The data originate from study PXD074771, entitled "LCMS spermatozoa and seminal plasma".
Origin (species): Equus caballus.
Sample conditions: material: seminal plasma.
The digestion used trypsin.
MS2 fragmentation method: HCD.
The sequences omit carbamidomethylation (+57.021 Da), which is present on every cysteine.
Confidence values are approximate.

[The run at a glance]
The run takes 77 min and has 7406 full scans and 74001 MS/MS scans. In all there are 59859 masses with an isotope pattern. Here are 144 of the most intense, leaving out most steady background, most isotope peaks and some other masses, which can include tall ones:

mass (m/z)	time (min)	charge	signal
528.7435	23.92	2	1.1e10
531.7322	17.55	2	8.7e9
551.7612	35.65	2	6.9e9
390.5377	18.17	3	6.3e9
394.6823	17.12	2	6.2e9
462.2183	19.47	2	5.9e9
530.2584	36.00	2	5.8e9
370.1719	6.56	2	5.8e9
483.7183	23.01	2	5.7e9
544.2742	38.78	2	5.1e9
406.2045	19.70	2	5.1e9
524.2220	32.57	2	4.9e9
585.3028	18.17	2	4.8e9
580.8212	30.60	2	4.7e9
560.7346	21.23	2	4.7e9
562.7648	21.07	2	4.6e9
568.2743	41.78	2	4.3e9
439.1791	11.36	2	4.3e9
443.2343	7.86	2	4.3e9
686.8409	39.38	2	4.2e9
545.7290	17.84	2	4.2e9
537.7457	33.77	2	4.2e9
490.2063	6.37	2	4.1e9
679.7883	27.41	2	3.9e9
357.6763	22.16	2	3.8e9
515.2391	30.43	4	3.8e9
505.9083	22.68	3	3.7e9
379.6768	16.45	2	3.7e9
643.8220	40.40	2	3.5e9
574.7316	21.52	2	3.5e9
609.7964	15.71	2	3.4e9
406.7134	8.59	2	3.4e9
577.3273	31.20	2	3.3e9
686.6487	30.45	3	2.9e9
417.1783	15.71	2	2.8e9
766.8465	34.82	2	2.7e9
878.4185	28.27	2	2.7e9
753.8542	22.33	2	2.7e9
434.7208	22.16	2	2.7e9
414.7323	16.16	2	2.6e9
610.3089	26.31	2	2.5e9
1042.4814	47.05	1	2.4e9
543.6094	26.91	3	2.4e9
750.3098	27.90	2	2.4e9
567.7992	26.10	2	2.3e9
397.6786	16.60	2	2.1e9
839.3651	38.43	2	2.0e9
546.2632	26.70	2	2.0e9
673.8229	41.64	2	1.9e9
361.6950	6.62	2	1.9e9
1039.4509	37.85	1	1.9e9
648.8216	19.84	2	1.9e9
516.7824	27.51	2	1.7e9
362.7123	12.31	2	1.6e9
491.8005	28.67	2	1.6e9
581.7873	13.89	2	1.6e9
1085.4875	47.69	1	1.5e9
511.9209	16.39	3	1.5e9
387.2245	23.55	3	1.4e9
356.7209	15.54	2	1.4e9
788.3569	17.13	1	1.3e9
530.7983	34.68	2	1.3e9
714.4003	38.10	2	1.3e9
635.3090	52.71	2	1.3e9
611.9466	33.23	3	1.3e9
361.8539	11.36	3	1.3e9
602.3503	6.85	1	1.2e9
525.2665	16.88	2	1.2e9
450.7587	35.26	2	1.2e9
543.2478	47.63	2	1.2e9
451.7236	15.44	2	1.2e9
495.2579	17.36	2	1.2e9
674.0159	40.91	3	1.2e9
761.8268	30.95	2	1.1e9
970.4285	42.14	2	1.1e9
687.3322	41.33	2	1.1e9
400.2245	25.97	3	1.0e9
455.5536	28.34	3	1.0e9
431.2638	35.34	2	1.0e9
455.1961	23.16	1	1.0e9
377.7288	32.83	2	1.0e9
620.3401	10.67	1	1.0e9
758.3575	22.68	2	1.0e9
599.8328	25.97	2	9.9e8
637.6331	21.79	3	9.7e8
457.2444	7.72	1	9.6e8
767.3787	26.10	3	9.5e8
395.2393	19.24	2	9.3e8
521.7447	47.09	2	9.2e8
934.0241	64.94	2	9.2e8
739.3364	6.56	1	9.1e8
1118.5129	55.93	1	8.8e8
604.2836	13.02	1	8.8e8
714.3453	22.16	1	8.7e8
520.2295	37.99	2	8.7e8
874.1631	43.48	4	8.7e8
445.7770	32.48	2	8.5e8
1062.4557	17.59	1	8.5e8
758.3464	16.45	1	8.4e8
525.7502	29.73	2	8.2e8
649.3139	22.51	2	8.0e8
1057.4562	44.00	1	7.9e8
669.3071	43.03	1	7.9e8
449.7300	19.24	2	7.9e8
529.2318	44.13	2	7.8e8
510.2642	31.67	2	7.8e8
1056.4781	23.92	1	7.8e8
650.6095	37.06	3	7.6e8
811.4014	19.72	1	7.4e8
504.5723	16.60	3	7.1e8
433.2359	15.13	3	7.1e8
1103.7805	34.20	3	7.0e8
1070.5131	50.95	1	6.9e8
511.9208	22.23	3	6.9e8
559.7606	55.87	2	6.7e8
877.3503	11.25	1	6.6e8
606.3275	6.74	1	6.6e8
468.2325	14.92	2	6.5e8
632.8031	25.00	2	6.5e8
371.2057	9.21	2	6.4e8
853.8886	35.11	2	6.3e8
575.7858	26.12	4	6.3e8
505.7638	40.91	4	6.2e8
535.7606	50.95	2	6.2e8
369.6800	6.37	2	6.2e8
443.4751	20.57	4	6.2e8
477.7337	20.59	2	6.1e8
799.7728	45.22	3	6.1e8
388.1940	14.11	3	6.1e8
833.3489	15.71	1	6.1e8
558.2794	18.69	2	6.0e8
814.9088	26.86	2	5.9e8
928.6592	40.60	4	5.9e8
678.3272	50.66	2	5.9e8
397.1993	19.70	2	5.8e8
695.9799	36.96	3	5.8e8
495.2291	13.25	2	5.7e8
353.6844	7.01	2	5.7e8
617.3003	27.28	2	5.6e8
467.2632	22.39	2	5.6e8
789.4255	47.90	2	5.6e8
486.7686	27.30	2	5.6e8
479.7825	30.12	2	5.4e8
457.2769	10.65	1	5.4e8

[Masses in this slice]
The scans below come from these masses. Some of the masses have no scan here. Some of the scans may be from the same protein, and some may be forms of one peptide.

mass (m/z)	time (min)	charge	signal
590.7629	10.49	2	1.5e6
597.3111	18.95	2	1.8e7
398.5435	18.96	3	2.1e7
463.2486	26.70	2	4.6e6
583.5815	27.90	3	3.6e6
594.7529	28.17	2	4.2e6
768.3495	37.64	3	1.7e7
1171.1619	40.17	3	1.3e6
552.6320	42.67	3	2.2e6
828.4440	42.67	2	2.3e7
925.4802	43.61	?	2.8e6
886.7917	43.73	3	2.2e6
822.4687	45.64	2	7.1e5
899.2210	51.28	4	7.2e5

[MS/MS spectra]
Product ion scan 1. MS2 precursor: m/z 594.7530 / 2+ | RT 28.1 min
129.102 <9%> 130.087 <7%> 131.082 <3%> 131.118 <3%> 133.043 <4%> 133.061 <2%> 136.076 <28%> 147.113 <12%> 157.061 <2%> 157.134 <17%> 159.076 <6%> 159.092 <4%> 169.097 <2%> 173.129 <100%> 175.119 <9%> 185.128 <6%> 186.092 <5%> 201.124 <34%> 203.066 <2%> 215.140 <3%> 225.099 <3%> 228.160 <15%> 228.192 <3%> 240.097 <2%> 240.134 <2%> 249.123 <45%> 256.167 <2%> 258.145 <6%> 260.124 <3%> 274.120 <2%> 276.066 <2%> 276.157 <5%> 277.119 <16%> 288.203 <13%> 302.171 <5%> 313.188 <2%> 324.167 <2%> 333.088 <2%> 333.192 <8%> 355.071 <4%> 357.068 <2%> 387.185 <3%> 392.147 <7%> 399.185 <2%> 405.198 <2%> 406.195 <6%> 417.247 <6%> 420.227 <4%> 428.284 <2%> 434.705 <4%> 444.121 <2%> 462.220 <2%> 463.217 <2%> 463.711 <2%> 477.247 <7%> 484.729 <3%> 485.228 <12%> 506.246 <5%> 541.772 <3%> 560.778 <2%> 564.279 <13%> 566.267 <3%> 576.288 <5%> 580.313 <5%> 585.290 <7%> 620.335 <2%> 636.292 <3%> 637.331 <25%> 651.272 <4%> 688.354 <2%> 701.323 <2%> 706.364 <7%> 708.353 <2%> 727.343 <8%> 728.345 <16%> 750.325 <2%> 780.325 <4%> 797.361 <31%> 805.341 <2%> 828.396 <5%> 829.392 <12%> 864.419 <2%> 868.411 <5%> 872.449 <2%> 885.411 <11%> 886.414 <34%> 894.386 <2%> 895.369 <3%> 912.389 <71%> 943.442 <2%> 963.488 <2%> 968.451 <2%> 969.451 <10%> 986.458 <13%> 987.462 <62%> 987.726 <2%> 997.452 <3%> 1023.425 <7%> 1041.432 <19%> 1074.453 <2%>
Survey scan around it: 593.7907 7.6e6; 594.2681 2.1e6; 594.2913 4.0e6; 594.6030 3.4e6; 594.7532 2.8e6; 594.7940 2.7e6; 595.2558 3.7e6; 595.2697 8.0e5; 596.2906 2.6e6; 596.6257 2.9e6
Possible sequences: {"FEDCGYELR": 0.99}
Protein: NTR domain-containing protein (A0A3Q2H1I2)
Assigned peaks:
  912.39 y7
  249.12 a2
  797.36 y6
  136.08 imm. Y
  637.33 y5
  1041.43 y8
  277.12 b2
  288.20 y2
  175.12 y1
  392.15 b3
  1023.43 y8-H2O
  417.25 y3
  406.20 int(YEL)
  580.31 y4
  133.04 imm. C(cam)
  895.37 y7-NH3
  894.39 y7-H2O
  333.09 int(DCG)
  463.22 int(GYEL)
  399.19 y6^2

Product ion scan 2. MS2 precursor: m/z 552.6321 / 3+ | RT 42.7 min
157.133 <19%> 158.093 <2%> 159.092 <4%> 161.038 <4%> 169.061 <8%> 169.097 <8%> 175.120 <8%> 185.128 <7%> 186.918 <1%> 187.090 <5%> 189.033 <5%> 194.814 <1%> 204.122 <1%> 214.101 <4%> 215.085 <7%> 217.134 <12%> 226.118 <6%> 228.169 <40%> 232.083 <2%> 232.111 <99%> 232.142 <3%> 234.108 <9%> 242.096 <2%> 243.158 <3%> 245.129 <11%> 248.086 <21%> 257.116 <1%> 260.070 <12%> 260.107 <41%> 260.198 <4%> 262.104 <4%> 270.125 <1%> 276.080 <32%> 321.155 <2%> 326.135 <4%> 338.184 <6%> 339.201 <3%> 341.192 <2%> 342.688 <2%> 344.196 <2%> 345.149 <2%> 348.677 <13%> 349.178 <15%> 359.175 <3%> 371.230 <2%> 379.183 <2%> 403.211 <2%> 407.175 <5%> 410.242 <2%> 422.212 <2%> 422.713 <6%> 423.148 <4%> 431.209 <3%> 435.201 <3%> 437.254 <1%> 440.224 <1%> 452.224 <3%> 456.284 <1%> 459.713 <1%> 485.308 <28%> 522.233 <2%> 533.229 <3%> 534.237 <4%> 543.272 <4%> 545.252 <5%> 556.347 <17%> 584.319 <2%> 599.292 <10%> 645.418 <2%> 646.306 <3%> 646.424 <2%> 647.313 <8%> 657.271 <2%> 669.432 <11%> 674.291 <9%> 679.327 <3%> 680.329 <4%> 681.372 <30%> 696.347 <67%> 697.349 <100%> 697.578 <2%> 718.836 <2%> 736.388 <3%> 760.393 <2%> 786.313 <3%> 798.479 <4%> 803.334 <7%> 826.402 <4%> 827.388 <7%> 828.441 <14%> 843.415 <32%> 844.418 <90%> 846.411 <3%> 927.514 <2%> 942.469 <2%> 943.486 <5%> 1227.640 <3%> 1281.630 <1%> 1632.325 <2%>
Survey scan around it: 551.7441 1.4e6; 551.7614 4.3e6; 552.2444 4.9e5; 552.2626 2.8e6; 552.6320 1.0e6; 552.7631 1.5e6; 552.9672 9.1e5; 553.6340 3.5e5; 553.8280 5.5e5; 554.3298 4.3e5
Possible sequences: {"ALPFWNEEIAPQIK": 0.90}
Protein: Phosphoglycerate mutase (PGAM2, A0A9L0SBP2)
Assigned peaks:
  485.31 y4
  157.13 a2
  556.35 y5
  828.44 precursor^2
  669.43 y6
  185.13 b2
  260.20 y2
  159.09 imm. W
  798.48 y7
  1227.64 y10
  243.16 y4^2
  736.39 y12^2
  927.51 y8
  371.23 y3-NH3
Probable co-eluting peptide: CVFPFNYR, 2+, precursor 551.76. Ions: y1 175.12, b2 260.11, y2 338.18, b3 407.18, y3 452.22, y4 599.29, y5 696.35, y6 843.42

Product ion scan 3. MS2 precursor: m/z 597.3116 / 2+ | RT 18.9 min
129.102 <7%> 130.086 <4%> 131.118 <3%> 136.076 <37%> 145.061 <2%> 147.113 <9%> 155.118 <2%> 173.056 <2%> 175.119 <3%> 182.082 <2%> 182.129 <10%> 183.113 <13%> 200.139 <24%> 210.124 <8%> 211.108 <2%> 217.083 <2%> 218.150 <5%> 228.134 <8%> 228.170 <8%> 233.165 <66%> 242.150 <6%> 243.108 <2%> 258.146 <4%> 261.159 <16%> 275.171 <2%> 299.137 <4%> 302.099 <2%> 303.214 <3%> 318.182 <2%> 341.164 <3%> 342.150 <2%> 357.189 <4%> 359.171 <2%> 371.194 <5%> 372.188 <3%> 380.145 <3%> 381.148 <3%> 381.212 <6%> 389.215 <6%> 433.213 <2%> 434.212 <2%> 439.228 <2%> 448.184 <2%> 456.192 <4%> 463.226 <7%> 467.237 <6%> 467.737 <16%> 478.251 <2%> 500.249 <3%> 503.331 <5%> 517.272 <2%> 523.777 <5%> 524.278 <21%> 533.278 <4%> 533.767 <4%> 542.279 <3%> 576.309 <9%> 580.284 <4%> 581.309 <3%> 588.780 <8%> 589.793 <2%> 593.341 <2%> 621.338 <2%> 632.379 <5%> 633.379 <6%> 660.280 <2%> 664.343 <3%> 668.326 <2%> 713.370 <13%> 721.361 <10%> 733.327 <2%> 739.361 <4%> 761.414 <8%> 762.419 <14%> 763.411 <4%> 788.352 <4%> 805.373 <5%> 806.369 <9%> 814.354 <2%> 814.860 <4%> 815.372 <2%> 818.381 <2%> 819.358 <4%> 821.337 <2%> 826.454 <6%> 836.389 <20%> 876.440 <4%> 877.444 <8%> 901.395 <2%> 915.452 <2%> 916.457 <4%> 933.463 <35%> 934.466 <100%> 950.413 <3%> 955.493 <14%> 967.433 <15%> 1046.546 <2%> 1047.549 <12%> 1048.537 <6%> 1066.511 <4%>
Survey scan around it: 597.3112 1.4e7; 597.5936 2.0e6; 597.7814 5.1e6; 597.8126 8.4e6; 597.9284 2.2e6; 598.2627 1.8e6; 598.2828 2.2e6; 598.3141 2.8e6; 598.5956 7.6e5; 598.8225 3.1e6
Possible sequences: {"FLGDEETVRK": 0.99}
Protein: Phosphoglycerate mutase (PGAM2, A0A9L0SBP2)
Assigned peaks:
  233.17 a2
  933.46 y8
  261.16 b2
  147.11 y1
  761.41 y6
  129.10 y1-H2O
  467.24 y8^2
  381.21 y6^2
  523.78 y9^2
  632.38 y5
  503.33 y4
  130.09 y1-NH3
  876.44 y7
  303.21 y2
  318.18 b3
  915.45 y8-H2O
  1046.55 y9
  302.10 int(GDE)
  433.21 b4
Probable co-eluting peptide: QVMNGFQNQK, 2+, precursor 597.29. Ions: b2 228.13, y2 275.17, y3 389.22, y4 517.27, y5 664.34, y6 721.36

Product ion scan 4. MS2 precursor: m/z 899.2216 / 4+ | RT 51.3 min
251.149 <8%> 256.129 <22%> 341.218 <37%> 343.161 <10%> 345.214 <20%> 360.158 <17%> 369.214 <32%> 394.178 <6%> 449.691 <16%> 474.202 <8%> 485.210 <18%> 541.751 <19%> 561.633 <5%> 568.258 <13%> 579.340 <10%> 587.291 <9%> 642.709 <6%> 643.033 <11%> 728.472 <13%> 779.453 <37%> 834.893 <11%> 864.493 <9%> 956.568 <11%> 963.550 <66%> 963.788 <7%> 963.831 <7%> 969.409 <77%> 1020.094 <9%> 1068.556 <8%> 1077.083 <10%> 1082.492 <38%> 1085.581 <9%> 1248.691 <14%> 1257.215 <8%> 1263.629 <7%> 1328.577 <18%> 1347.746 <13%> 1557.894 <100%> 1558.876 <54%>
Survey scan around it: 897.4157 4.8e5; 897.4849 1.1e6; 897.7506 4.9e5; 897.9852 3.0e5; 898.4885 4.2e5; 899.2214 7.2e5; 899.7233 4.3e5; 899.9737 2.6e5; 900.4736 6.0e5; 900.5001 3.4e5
Possible sequences: {"HLEGMSDQAIMDLNLPTGIPIVYELDAALKPTK": 0.90}
Protein: Phosphoglycerate mutase (PGAM2, A0A9L0SBP2)
Assigned peaks:
  1557.89 y14
  969.41 b9
  963.55 y18^2
  1082.49 b10
  341.22 int(LNL)
  779.45 y14^2
  369.21 int(LPTG)
  256.13 int(PTG)
  345.21 y3
  541.75 b10^2
  485.21 b9^2
  1328.58 b12
  360.16 int(IMD)
  449.69 b8^2
  1248.69 y11
  568.26 b5
  728.47 y7
  1347.75 y12
  834.89 b15^2
  956.57 y9
  343.16 int(DLN)
  864.49 y16^2
  1020.09 y19^2
  251.15 b2
  474.20 int(MDLN)
  642.71 y18^3

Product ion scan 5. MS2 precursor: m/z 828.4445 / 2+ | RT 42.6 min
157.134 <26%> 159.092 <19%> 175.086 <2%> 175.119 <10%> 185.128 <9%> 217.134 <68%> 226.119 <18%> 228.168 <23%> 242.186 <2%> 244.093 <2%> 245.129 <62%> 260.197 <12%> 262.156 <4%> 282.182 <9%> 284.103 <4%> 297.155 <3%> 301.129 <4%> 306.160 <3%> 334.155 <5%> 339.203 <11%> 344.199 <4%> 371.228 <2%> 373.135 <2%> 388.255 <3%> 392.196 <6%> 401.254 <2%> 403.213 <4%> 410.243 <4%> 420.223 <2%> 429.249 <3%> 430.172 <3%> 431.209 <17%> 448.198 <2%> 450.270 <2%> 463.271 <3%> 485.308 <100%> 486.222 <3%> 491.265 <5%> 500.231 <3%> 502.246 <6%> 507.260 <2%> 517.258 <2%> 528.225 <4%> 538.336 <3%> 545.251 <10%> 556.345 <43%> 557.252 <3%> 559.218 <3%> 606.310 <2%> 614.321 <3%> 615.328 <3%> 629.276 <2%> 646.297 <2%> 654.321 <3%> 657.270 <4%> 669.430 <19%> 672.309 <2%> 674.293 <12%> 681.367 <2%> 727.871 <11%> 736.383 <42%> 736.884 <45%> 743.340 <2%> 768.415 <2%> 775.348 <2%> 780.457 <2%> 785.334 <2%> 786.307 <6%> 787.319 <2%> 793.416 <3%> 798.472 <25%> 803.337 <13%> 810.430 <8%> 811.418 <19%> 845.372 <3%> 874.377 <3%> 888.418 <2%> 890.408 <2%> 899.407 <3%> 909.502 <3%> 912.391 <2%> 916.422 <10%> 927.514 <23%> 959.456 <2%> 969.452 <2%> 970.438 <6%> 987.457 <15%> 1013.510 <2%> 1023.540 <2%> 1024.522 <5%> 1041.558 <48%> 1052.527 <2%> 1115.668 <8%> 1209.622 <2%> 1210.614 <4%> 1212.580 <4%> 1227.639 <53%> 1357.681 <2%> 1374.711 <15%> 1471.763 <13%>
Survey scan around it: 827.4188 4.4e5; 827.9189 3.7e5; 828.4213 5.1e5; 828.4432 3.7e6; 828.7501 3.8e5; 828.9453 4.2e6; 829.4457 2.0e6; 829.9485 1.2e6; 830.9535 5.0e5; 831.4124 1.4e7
Same neutral mass as scan 2, at another charge and at about the same time. Shared peaks include that scan's y2, y4, y5, y6, y7, y8, y10 and y12^2.
Possible sequences: {"ALPFWNEEIAPQIK": 0.99}
Protein: Phosphoglycerate mutase (PGAM2, A0A9L0SBP2)
Assigned peaks:
  485.31 y4
  217.13 int(PF-CO)
  245.13 int(PF)
  1227.64 y10
  1041.56 y9
  736.88 y12^2 M+1
  556.35 y5
  736.38 y12^2
  157.13 a2
  798.47 y7
  927.51 y8
  159.09 imm. W
  669.43 y6
  226.12 int(PQ)
  431.21 int(PFW)
  987.46 b8
  1374.71 y11
  1471.76 y12
  803.34 int(PFWNEE)
  674.29 int(PFWNE)
  260.20 y2
  339.20 int(PQI)
  727.87 y12-NH3^2
  545.25 int(PFWN)
  185.13 b2
  282.18 b3
  970.44 b8-NH3
  334.16 int(FW)
  1024.52 y9-NH3
  301.13 int(WN)
  1210.61 y10-NH3
  410.24 int(IAPQ)
  388.26 y3
  430.17 int(WNE)
  615.33 b5
  306.16 int(FW-CO)
  297.16 int(APQ)
  909.50 y8-H2O
  486.22 int(NEEI)
  429.25 b4
  614.32 y10^2
  559.22 int(WNEE)
  780.46 y7-H2O
  371.23 y3-NH3
  959.46 a8
  244.09 int(NE)
  373.14 int(NEE)
  401.25 a4
  1209.62 y10-H2O
  1023.54 y9-H2O
  448.20 int(FWN)
  242.19 y2-H2O
  969.45 b8-H2O
  1357.68 y11-NH3

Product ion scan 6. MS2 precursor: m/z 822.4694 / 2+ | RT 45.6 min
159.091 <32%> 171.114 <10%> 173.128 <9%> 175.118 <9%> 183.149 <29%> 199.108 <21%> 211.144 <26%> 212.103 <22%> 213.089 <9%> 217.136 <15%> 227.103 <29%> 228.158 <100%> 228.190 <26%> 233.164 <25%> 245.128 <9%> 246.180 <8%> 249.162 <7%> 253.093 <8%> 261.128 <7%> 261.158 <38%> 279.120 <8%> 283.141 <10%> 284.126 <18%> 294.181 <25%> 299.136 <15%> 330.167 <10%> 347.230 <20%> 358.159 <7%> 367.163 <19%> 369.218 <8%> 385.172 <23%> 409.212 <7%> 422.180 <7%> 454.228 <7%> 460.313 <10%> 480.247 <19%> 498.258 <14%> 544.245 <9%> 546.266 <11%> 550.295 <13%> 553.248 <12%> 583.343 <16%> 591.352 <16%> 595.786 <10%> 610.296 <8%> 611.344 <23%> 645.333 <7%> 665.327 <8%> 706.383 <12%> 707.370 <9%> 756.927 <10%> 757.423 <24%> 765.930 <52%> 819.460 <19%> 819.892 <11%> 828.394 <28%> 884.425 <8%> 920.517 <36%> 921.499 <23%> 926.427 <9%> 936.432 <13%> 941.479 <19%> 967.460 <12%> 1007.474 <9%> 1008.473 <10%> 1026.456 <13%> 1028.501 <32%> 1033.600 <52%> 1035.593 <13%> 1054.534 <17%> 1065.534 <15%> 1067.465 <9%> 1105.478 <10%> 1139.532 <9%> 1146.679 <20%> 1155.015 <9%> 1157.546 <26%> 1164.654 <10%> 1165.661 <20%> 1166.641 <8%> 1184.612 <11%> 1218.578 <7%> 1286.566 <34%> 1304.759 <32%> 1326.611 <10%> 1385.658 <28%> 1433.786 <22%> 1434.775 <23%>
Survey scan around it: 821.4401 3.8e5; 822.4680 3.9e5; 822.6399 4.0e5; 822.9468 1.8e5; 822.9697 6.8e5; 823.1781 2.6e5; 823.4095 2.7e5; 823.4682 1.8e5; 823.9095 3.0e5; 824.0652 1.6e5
Possible sequences: {"IPEGTILTLDMLTVK": 0.99}
Protein: N-acetylneuraminate-9-phosphate synthase (NANS, F6YM24)
Assigned peaks:
  1033.60 y9
  765.93 y14^2
  920.52 y8
  1304.76 y12
  183.15 a2
  211.14 b2
  757.42 y14-NH3^2
  385.17 int(PEGT)
  611.34 b6
  1433.79 y13
  347.23 y3
  1146.68 y10
  819.46 y7
  480.25 b5-H2O
  284.13 int(PEG)
  583.34 a6
  591.35 y5
  498.26 b5
  706.38 y6
  1184.61 b11
  756.93 y14-H2O^2
  460.31 y4
  330.17 int(TLD)
  246.18 y2

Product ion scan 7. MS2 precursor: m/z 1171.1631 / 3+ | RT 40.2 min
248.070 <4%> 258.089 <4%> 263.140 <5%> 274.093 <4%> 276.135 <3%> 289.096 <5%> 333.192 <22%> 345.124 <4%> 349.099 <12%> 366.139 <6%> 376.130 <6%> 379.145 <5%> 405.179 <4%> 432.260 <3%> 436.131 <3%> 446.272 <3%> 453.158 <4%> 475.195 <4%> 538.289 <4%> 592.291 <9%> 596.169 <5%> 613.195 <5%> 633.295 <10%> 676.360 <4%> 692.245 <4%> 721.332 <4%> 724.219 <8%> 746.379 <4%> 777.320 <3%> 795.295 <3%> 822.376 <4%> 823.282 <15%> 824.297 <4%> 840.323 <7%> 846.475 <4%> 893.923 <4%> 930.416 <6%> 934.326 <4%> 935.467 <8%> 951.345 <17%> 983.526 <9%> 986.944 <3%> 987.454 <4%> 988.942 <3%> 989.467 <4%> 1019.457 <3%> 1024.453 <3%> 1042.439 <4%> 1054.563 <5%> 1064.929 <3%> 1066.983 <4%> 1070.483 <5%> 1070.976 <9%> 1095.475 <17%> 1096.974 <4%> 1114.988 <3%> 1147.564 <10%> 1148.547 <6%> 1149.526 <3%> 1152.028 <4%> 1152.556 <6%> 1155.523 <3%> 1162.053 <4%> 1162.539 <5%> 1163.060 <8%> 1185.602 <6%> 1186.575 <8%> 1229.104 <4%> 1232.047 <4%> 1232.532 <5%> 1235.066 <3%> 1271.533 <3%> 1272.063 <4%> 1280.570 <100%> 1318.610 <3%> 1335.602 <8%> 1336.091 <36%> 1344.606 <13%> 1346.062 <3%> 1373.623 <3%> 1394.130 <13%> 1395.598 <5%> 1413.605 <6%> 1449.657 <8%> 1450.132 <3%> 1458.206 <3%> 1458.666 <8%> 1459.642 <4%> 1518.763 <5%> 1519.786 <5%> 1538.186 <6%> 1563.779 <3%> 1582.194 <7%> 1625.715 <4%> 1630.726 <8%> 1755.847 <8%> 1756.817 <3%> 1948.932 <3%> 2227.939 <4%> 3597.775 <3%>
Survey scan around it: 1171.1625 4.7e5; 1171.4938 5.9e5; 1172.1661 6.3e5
Possible sequences: {"MGCSCQVQPCIGCWRPCPEPDLTECVWK with an M+1 precursor": 0.99}
Protein: NTR domain-containing protein (A0A3Q2H1I2)
Assigned peaks:
  1280.57 y20^2
  1336.09 y21-NH3^2
  333.19 y2
  951.35 b8
  1095.48 y17^2
  823.28 b7
  1394.13 y22^2
  1344.61 y21^2
  349.10 b3
  1147.56 y9
  592.29 y4
  1335.60 y21-H2O^2
  1449.66 y23-NH3^2
  1630.73 y13
  724.22 b6
  935.47 y7
  1538.19 y24^2
  376.13 int(SCQ)
  289.10 int(CQ)
  596.17 b5
  1395.60 b23^2
  934.33 b8-NH3
  1152.03 y18^2
  721.33 y5
  1272.06 y20-NH3^2
  1232.05 y19^2
  258.09 int(PC)
  822.38 y6
  893.92 y14^2
  1066.98 y16^2
  475.20 int(SCQV)
  248.07 int(CS)
  432.26 y3
  795.30 a7
  986.94 y15^2
  436.13 b4
  1373.62 y11

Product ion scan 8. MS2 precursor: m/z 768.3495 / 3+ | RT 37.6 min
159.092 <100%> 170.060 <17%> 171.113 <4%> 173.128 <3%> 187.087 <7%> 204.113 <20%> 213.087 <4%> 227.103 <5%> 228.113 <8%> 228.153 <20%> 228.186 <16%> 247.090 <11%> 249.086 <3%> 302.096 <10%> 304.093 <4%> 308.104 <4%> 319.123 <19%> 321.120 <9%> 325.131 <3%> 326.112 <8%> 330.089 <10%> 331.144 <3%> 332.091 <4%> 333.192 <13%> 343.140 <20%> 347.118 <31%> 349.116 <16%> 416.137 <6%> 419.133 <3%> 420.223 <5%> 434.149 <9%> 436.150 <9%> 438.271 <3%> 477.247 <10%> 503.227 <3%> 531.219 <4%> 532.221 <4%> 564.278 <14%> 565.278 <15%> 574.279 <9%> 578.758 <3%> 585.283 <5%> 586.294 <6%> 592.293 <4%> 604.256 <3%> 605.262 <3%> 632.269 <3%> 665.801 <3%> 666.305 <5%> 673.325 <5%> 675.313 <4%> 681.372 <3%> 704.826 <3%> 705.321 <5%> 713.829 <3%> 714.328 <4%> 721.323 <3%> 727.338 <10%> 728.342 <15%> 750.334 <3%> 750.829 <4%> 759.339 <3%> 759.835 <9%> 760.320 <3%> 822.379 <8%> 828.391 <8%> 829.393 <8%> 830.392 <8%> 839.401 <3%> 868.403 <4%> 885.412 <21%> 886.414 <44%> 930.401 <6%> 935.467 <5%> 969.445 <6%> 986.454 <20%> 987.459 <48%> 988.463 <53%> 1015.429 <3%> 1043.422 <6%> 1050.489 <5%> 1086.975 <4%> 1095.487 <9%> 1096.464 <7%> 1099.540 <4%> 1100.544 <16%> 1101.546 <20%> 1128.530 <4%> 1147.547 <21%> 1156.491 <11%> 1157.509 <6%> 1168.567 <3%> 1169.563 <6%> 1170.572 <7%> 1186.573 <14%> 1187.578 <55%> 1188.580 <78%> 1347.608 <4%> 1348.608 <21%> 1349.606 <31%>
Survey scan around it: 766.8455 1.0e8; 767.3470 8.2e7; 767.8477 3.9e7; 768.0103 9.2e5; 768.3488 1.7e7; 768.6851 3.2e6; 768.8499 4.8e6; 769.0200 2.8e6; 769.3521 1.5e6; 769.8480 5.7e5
Possible sequences: {"IGCWRPCPEPDLTECVWK": 0.99}
Protein: NTR domain-containing protein (A0A3Q2H1I2)
Assigned peaks:
  159.09 imm. W
  885.41 y14-NH3^2
  1147.55 y9
  565.28 y9-H2O^2
  333.19 y2
  1156.49 b9
  1095.49 y17^2
  574.28 y9^2
  822.38 y6
  930.40 b7
  673.33 b5
  935.47 y7
  1050.49 y8
  171.11 b2
  592.29 y4
  1086.98 y17-NH3^2
  331.14 b3
  578.76 b9^2
  721.32 y5

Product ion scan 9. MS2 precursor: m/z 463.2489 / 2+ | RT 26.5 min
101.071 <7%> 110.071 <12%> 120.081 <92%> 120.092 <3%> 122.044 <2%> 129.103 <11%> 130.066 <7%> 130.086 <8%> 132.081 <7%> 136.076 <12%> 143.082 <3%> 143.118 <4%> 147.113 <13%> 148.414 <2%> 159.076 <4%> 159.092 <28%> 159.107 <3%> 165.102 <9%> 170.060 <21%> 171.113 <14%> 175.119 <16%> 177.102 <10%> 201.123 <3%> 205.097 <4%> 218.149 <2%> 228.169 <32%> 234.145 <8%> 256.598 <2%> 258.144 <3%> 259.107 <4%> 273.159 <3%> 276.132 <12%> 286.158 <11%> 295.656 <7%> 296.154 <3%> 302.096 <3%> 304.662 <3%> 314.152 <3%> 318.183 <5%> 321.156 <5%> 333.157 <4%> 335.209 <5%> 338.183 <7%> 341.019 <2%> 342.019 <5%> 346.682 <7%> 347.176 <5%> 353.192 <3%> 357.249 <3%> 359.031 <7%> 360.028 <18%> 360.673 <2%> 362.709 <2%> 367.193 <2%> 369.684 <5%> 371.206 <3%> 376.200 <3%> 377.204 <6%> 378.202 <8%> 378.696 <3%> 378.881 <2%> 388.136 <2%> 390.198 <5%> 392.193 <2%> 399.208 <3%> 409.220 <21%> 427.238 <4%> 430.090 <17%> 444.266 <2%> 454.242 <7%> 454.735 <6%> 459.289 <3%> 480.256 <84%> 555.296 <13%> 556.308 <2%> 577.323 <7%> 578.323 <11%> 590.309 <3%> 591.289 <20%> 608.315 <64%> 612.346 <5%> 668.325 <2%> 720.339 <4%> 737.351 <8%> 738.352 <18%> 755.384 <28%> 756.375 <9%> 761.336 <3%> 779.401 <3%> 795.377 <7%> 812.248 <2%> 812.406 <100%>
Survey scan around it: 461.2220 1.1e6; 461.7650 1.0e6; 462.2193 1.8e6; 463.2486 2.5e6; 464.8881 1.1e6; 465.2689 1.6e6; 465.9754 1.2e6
Possible sequences: {"LGFQAAYR": 0.99}
Protein: NTR domain-containing protein (A0A3Q2H1I2)
Assigned peaks:
  812.41 y7
  120.08 imm. F
  480.26 y4
  608.32 y5
  755.38 y6
  409.22 y3
  591.29 y5-NH3
  738.35 y6-NH3
  175.12 y1
  171.11 b2
  136.08 imm. Y
  276.13 int(FQ)
  177.10 int(GF-CO)
  338.18 y2
  101.07 imm. Q
  795.38 y7-NH3
  454.24 precursor-H2O^2
  454.74 precursor-NH3^2
  369.68 y6-NH3^2
  321.16 y2-NH3
  318.18 b3
  143.12 a2
  205.10 int(GF)
  333.16 int(GFQ)
  304.66 y5^2
  143.08 int(AA)
  392.19 y3-NH3

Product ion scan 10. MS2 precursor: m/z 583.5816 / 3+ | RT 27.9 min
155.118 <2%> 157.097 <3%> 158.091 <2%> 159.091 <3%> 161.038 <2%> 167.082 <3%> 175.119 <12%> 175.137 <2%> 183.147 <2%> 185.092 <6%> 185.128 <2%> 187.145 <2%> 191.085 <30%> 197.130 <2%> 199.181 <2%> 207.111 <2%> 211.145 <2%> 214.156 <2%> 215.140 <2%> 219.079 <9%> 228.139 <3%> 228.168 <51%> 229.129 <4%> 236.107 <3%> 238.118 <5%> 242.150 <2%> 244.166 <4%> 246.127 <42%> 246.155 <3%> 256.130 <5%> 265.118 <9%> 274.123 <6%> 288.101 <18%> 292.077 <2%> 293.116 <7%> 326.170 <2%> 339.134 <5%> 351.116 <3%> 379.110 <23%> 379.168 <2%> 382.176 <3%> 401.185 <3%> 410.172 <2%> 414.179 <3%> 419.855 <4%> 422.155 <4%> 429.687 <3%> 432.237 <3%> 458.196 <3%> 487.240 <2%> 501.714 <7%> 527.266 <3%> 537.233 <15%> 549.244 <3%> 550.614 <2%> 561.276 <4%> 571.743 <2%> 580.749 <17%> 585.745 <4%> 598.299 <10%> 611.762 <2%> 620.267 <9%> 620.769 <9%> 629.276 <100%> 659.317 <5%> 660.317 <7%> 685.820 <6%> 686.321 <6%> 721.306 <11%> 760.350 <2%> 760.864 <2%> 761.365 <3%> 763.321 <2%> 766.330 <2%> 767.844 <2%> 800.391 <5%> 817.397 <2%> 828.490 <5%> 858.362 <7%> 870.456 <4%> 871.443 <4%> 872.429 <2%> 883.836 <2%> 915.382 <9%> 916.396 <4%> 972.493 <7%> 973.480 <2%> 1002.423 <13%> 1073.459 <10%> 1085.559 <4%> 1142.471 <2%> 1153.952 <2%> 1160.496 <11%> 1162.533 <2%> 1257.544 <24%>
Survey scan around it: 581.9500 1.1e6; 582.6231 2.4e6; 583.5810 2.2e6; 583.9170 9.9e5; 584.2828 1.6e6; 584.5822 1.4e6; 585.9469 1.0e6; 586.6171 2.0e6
Possible sequences: {"SMCIPSASGHCEWAR": 0.99}
Protein: NTR domain-containing protein (A0A3Q2H1I2)
Assigned peaks:
  629.28 y11^2
  246.13 int(CI-CO)
  191.09 a2
  1257.54 y11
  379.11 b3
  580.75 y10^2
  537.23 y9^2
  1002.42 y8
  175.12 y1
  721.31 y5
  1160.50 y10
  1073.46 y9
  620.77 y11-NH3^2
  915.38 y7
  620.27 y11-H2O^2
  219.08 b2
  858.36 y6
  501.71 y8^2
  185.09 int(PS)
  686.32 y12^2 M+1
  274.12 int(CI)
  685.82 y12^2
  256.13 int(PSA)
  238.12 int(PSA-H2O)
  229.13 y2-NH3
  561.28 y4
  432.24 y3
  246.16 y2
  157.10 int(PS-CO)
  458.20 y7^2
  167.08 int(PS-H2O)
  429.69 y6^2
  351.12 a3
  159.09 imm. W
  292.08 int(MC)
  571.74 y10-H2O^2
  211.15 int(IP)
  183.15 int(IP-CO)
  1142.47 y10-H2O
  158.09 y1-NH3

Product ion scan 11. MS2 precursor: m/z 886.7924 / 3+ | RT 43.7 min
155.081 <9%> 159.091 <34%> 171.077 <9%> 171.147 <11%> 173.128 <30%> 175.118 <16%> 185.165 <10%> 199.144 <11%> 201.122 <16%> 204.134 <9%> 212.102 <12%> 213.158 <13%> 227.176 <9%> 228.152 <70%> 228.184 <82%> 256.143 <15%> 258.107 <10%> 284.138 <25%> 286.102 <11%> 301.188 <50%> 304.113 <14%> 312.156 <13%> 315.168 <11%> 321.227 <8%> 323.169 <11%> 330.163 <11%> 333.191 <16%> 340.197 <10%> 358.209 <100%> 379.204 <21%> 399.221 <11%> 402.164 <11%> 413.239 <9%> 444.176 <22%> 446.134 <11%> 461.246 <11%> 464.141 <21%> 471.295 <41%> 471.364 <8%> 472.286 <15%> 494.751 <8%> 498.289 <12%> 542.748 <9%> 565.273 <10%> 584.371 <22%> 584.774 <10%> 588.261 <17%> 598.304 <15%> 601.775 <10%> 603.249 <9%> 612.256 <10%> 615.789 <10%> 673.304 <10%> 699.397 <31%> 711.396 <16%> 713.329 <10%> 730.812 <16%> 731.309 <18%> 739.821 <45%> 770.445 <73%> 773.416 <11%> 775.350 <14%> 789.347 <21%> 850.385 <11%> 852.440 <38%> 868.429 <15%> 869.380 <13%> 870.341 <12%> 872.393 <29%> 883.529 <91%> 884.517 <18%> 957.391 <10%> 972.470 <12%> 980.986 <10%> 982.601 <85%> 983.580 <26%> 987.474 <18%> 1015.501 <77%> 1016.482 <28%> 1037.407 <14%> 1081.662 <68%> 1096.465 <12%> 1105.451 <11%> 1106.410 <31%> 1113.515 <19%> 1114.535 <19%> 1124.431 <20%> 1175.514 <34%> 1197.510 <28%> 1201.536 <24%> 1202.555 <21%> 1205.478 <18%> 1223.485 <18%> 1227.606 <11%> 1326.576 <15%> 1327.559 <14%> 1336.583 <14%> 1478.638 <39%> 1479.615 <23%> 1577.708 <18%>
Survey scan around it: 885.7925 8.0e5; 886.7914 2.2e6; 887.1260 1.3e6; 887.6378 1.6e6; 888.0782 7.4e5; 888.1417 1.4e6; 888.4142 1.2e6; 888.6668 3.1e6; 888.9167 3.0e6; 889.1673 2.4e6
Possible sequences: {"LQHPQTFYCTSDVVVIADILGPGK": 0.99}
Protein: NTR domain-containing protein (A0A3Q2H1I2)
Assigned peaks:
  358.21 y4
  883.53 y9
  982.60 y10
  1015.50 b8
  770.45 y8
  1081.66 y11
  301.19 y3
  739.82 b12^2
  471.30 y5
  1478.64 b12
  852.44 b7
  1175.51 b9
  699.40 y7
  584.37 y6
  789.35 b13^2
  379.20 b3
  1577.71 b13
  731.31 b12-NH3^2
  588.26 b9^2
  730.81 b12-H2O^2
  304.11 int(TSD)
  213.16 int(VI)
  212.10 int(GPG)
  286.10 int(TSD-H2O)
  199.14 int(VV)
  399.22 int(VIAD)
  171.15 int(VV-CO)
  185.17 int(VI-CO)
  673.30 b11-H2O^2
  340.20 y4-H2O
  204.13 y2
  413.24 int(DVVV)
  155.08 int(GP)
  227.18 int(IL)

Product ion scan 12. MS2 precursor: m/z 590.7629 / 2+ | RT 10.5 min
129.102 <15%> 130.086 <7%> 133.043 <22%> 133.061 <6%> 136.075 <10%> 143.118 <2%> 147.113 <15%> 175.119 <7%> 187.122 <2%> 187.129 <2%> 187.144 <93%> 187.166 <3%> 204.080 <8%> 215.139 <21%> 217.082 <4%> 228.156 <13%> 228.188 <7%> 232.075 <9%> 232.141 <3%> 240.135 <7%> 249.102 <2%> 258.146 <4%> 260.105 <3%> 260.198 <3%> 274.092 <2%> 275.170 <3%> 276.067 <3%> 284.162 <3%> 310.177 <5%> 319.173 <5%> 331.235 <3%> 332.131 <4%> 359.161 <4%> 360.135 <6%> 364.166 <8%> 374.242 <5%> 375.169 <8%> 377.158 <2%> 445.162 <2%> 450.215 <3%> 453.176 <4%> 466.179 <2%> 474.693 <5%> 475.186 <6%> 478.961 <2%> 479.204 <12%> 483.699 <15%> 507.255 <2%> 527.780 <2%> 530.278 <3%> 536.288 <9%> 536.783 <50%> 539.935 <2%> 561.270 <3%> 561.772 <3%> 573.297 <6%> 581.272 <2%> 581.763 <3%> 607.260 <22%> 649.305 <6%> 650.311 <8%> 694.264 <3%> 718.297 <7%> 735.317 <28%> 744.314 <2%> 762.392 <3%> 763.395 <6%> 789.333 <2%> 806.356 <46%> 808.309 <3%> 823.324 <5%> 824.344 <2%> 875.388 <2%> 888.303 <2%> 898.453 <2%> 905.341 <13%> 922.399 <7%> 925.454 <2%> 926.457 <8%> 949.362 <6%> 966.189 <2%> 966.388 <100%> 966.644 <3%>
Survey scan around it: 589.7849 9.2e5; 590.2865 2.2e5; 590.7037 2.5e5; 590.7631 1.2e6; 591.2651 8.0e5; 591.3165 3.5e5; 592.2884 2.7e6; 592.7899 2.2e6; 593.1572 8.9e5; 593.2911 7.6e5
Possible sequences: {"TICAQQCSGR": 0.99}
Protein: Receptor protein-tyrosine kinase (EGFR, A0A3Q2I5Q7)
Assigned peaks:
  966.39 y8
  187.14 a2
  806.36 y7
  735.32 y6
  133.04 imm. C(cam)
  607.26 y5
  215.14 b2
  483.70 y8^2
  479.20 y4
  232.08 int(CA)
  204.08 int(CA-CO)
  375.17 b3
  175.12 y1
  718.30 y6-NH3
  475.19 y8-NH3^2
  949.36 y8-NH3
  360.14 int(CAQ)
  319.17 y3
  474.69 y8-H2O^2
  359.16 y6-H2O^2
  581.76 precursor-H2O^2
  232.14 y2
  789.33 y7-NH3

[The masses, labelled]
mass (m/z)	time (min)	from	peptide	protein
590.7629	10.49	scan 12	TICAQQCSGR	EGFR
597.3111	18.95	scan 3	FLGDEETVRK	PGAM2
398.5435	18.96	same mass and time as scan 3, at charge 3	FLGDEETVRK	PGAM2
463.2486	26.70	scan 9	LGFQAAYR	NTR domain-containing protein (A0A3Q2H1I2)
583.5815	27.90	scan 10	SMCIPSASGHCEWAR	NTR domain-containing protein (A0A3Q2H1I2)
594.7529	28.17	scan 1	FEDCGYELR	NTR domain-containing protein (A0A3Q2H1I2)
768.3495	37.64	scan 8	IGCWRPCPEPDLTECVWK	NTR domain-containing protein (A0A3Q2H1I2)
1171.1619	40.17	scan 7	MGCSCQVQPCIGCWRPCPEPDLTECVWK with an M+1 precursor	NTR domain-containing protein (A0A3Q2H1I2)
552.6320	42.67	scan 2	ALPFWNEEIAPQIK	PGAM2
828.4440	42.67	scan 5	ALPFWNEEIAPQIK	PGAM2
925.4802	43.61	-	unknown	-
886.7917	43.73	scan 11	LQHPQTFYCTSDVVVIADILGPGK	NTR domain-containing protein (A0A3Q2H1I2)
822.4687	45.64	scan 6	IPEGTILTLDMLTVK	NANS
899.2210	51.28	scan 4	HLEGMSDQAIMDLNLPTGIPIVYELDAALKPTK	PGAM2

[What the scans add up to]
- Scans 1, 7, 8, 9, 10 and 11: 6 peptides of NTR domain-containing protein (A0A3Q2H1I2). These scans cover residues 47-70, 104-112, 150-185 and 202-216 of its 240 residues.
- Scans 2, 3, 4 and 5: 3 peptides of Phosphoglycerate mutase (PGAM2, A0A9L0SBP2). These scans cover residues 163-176, 196-228 and 232-241 of its 253 residues.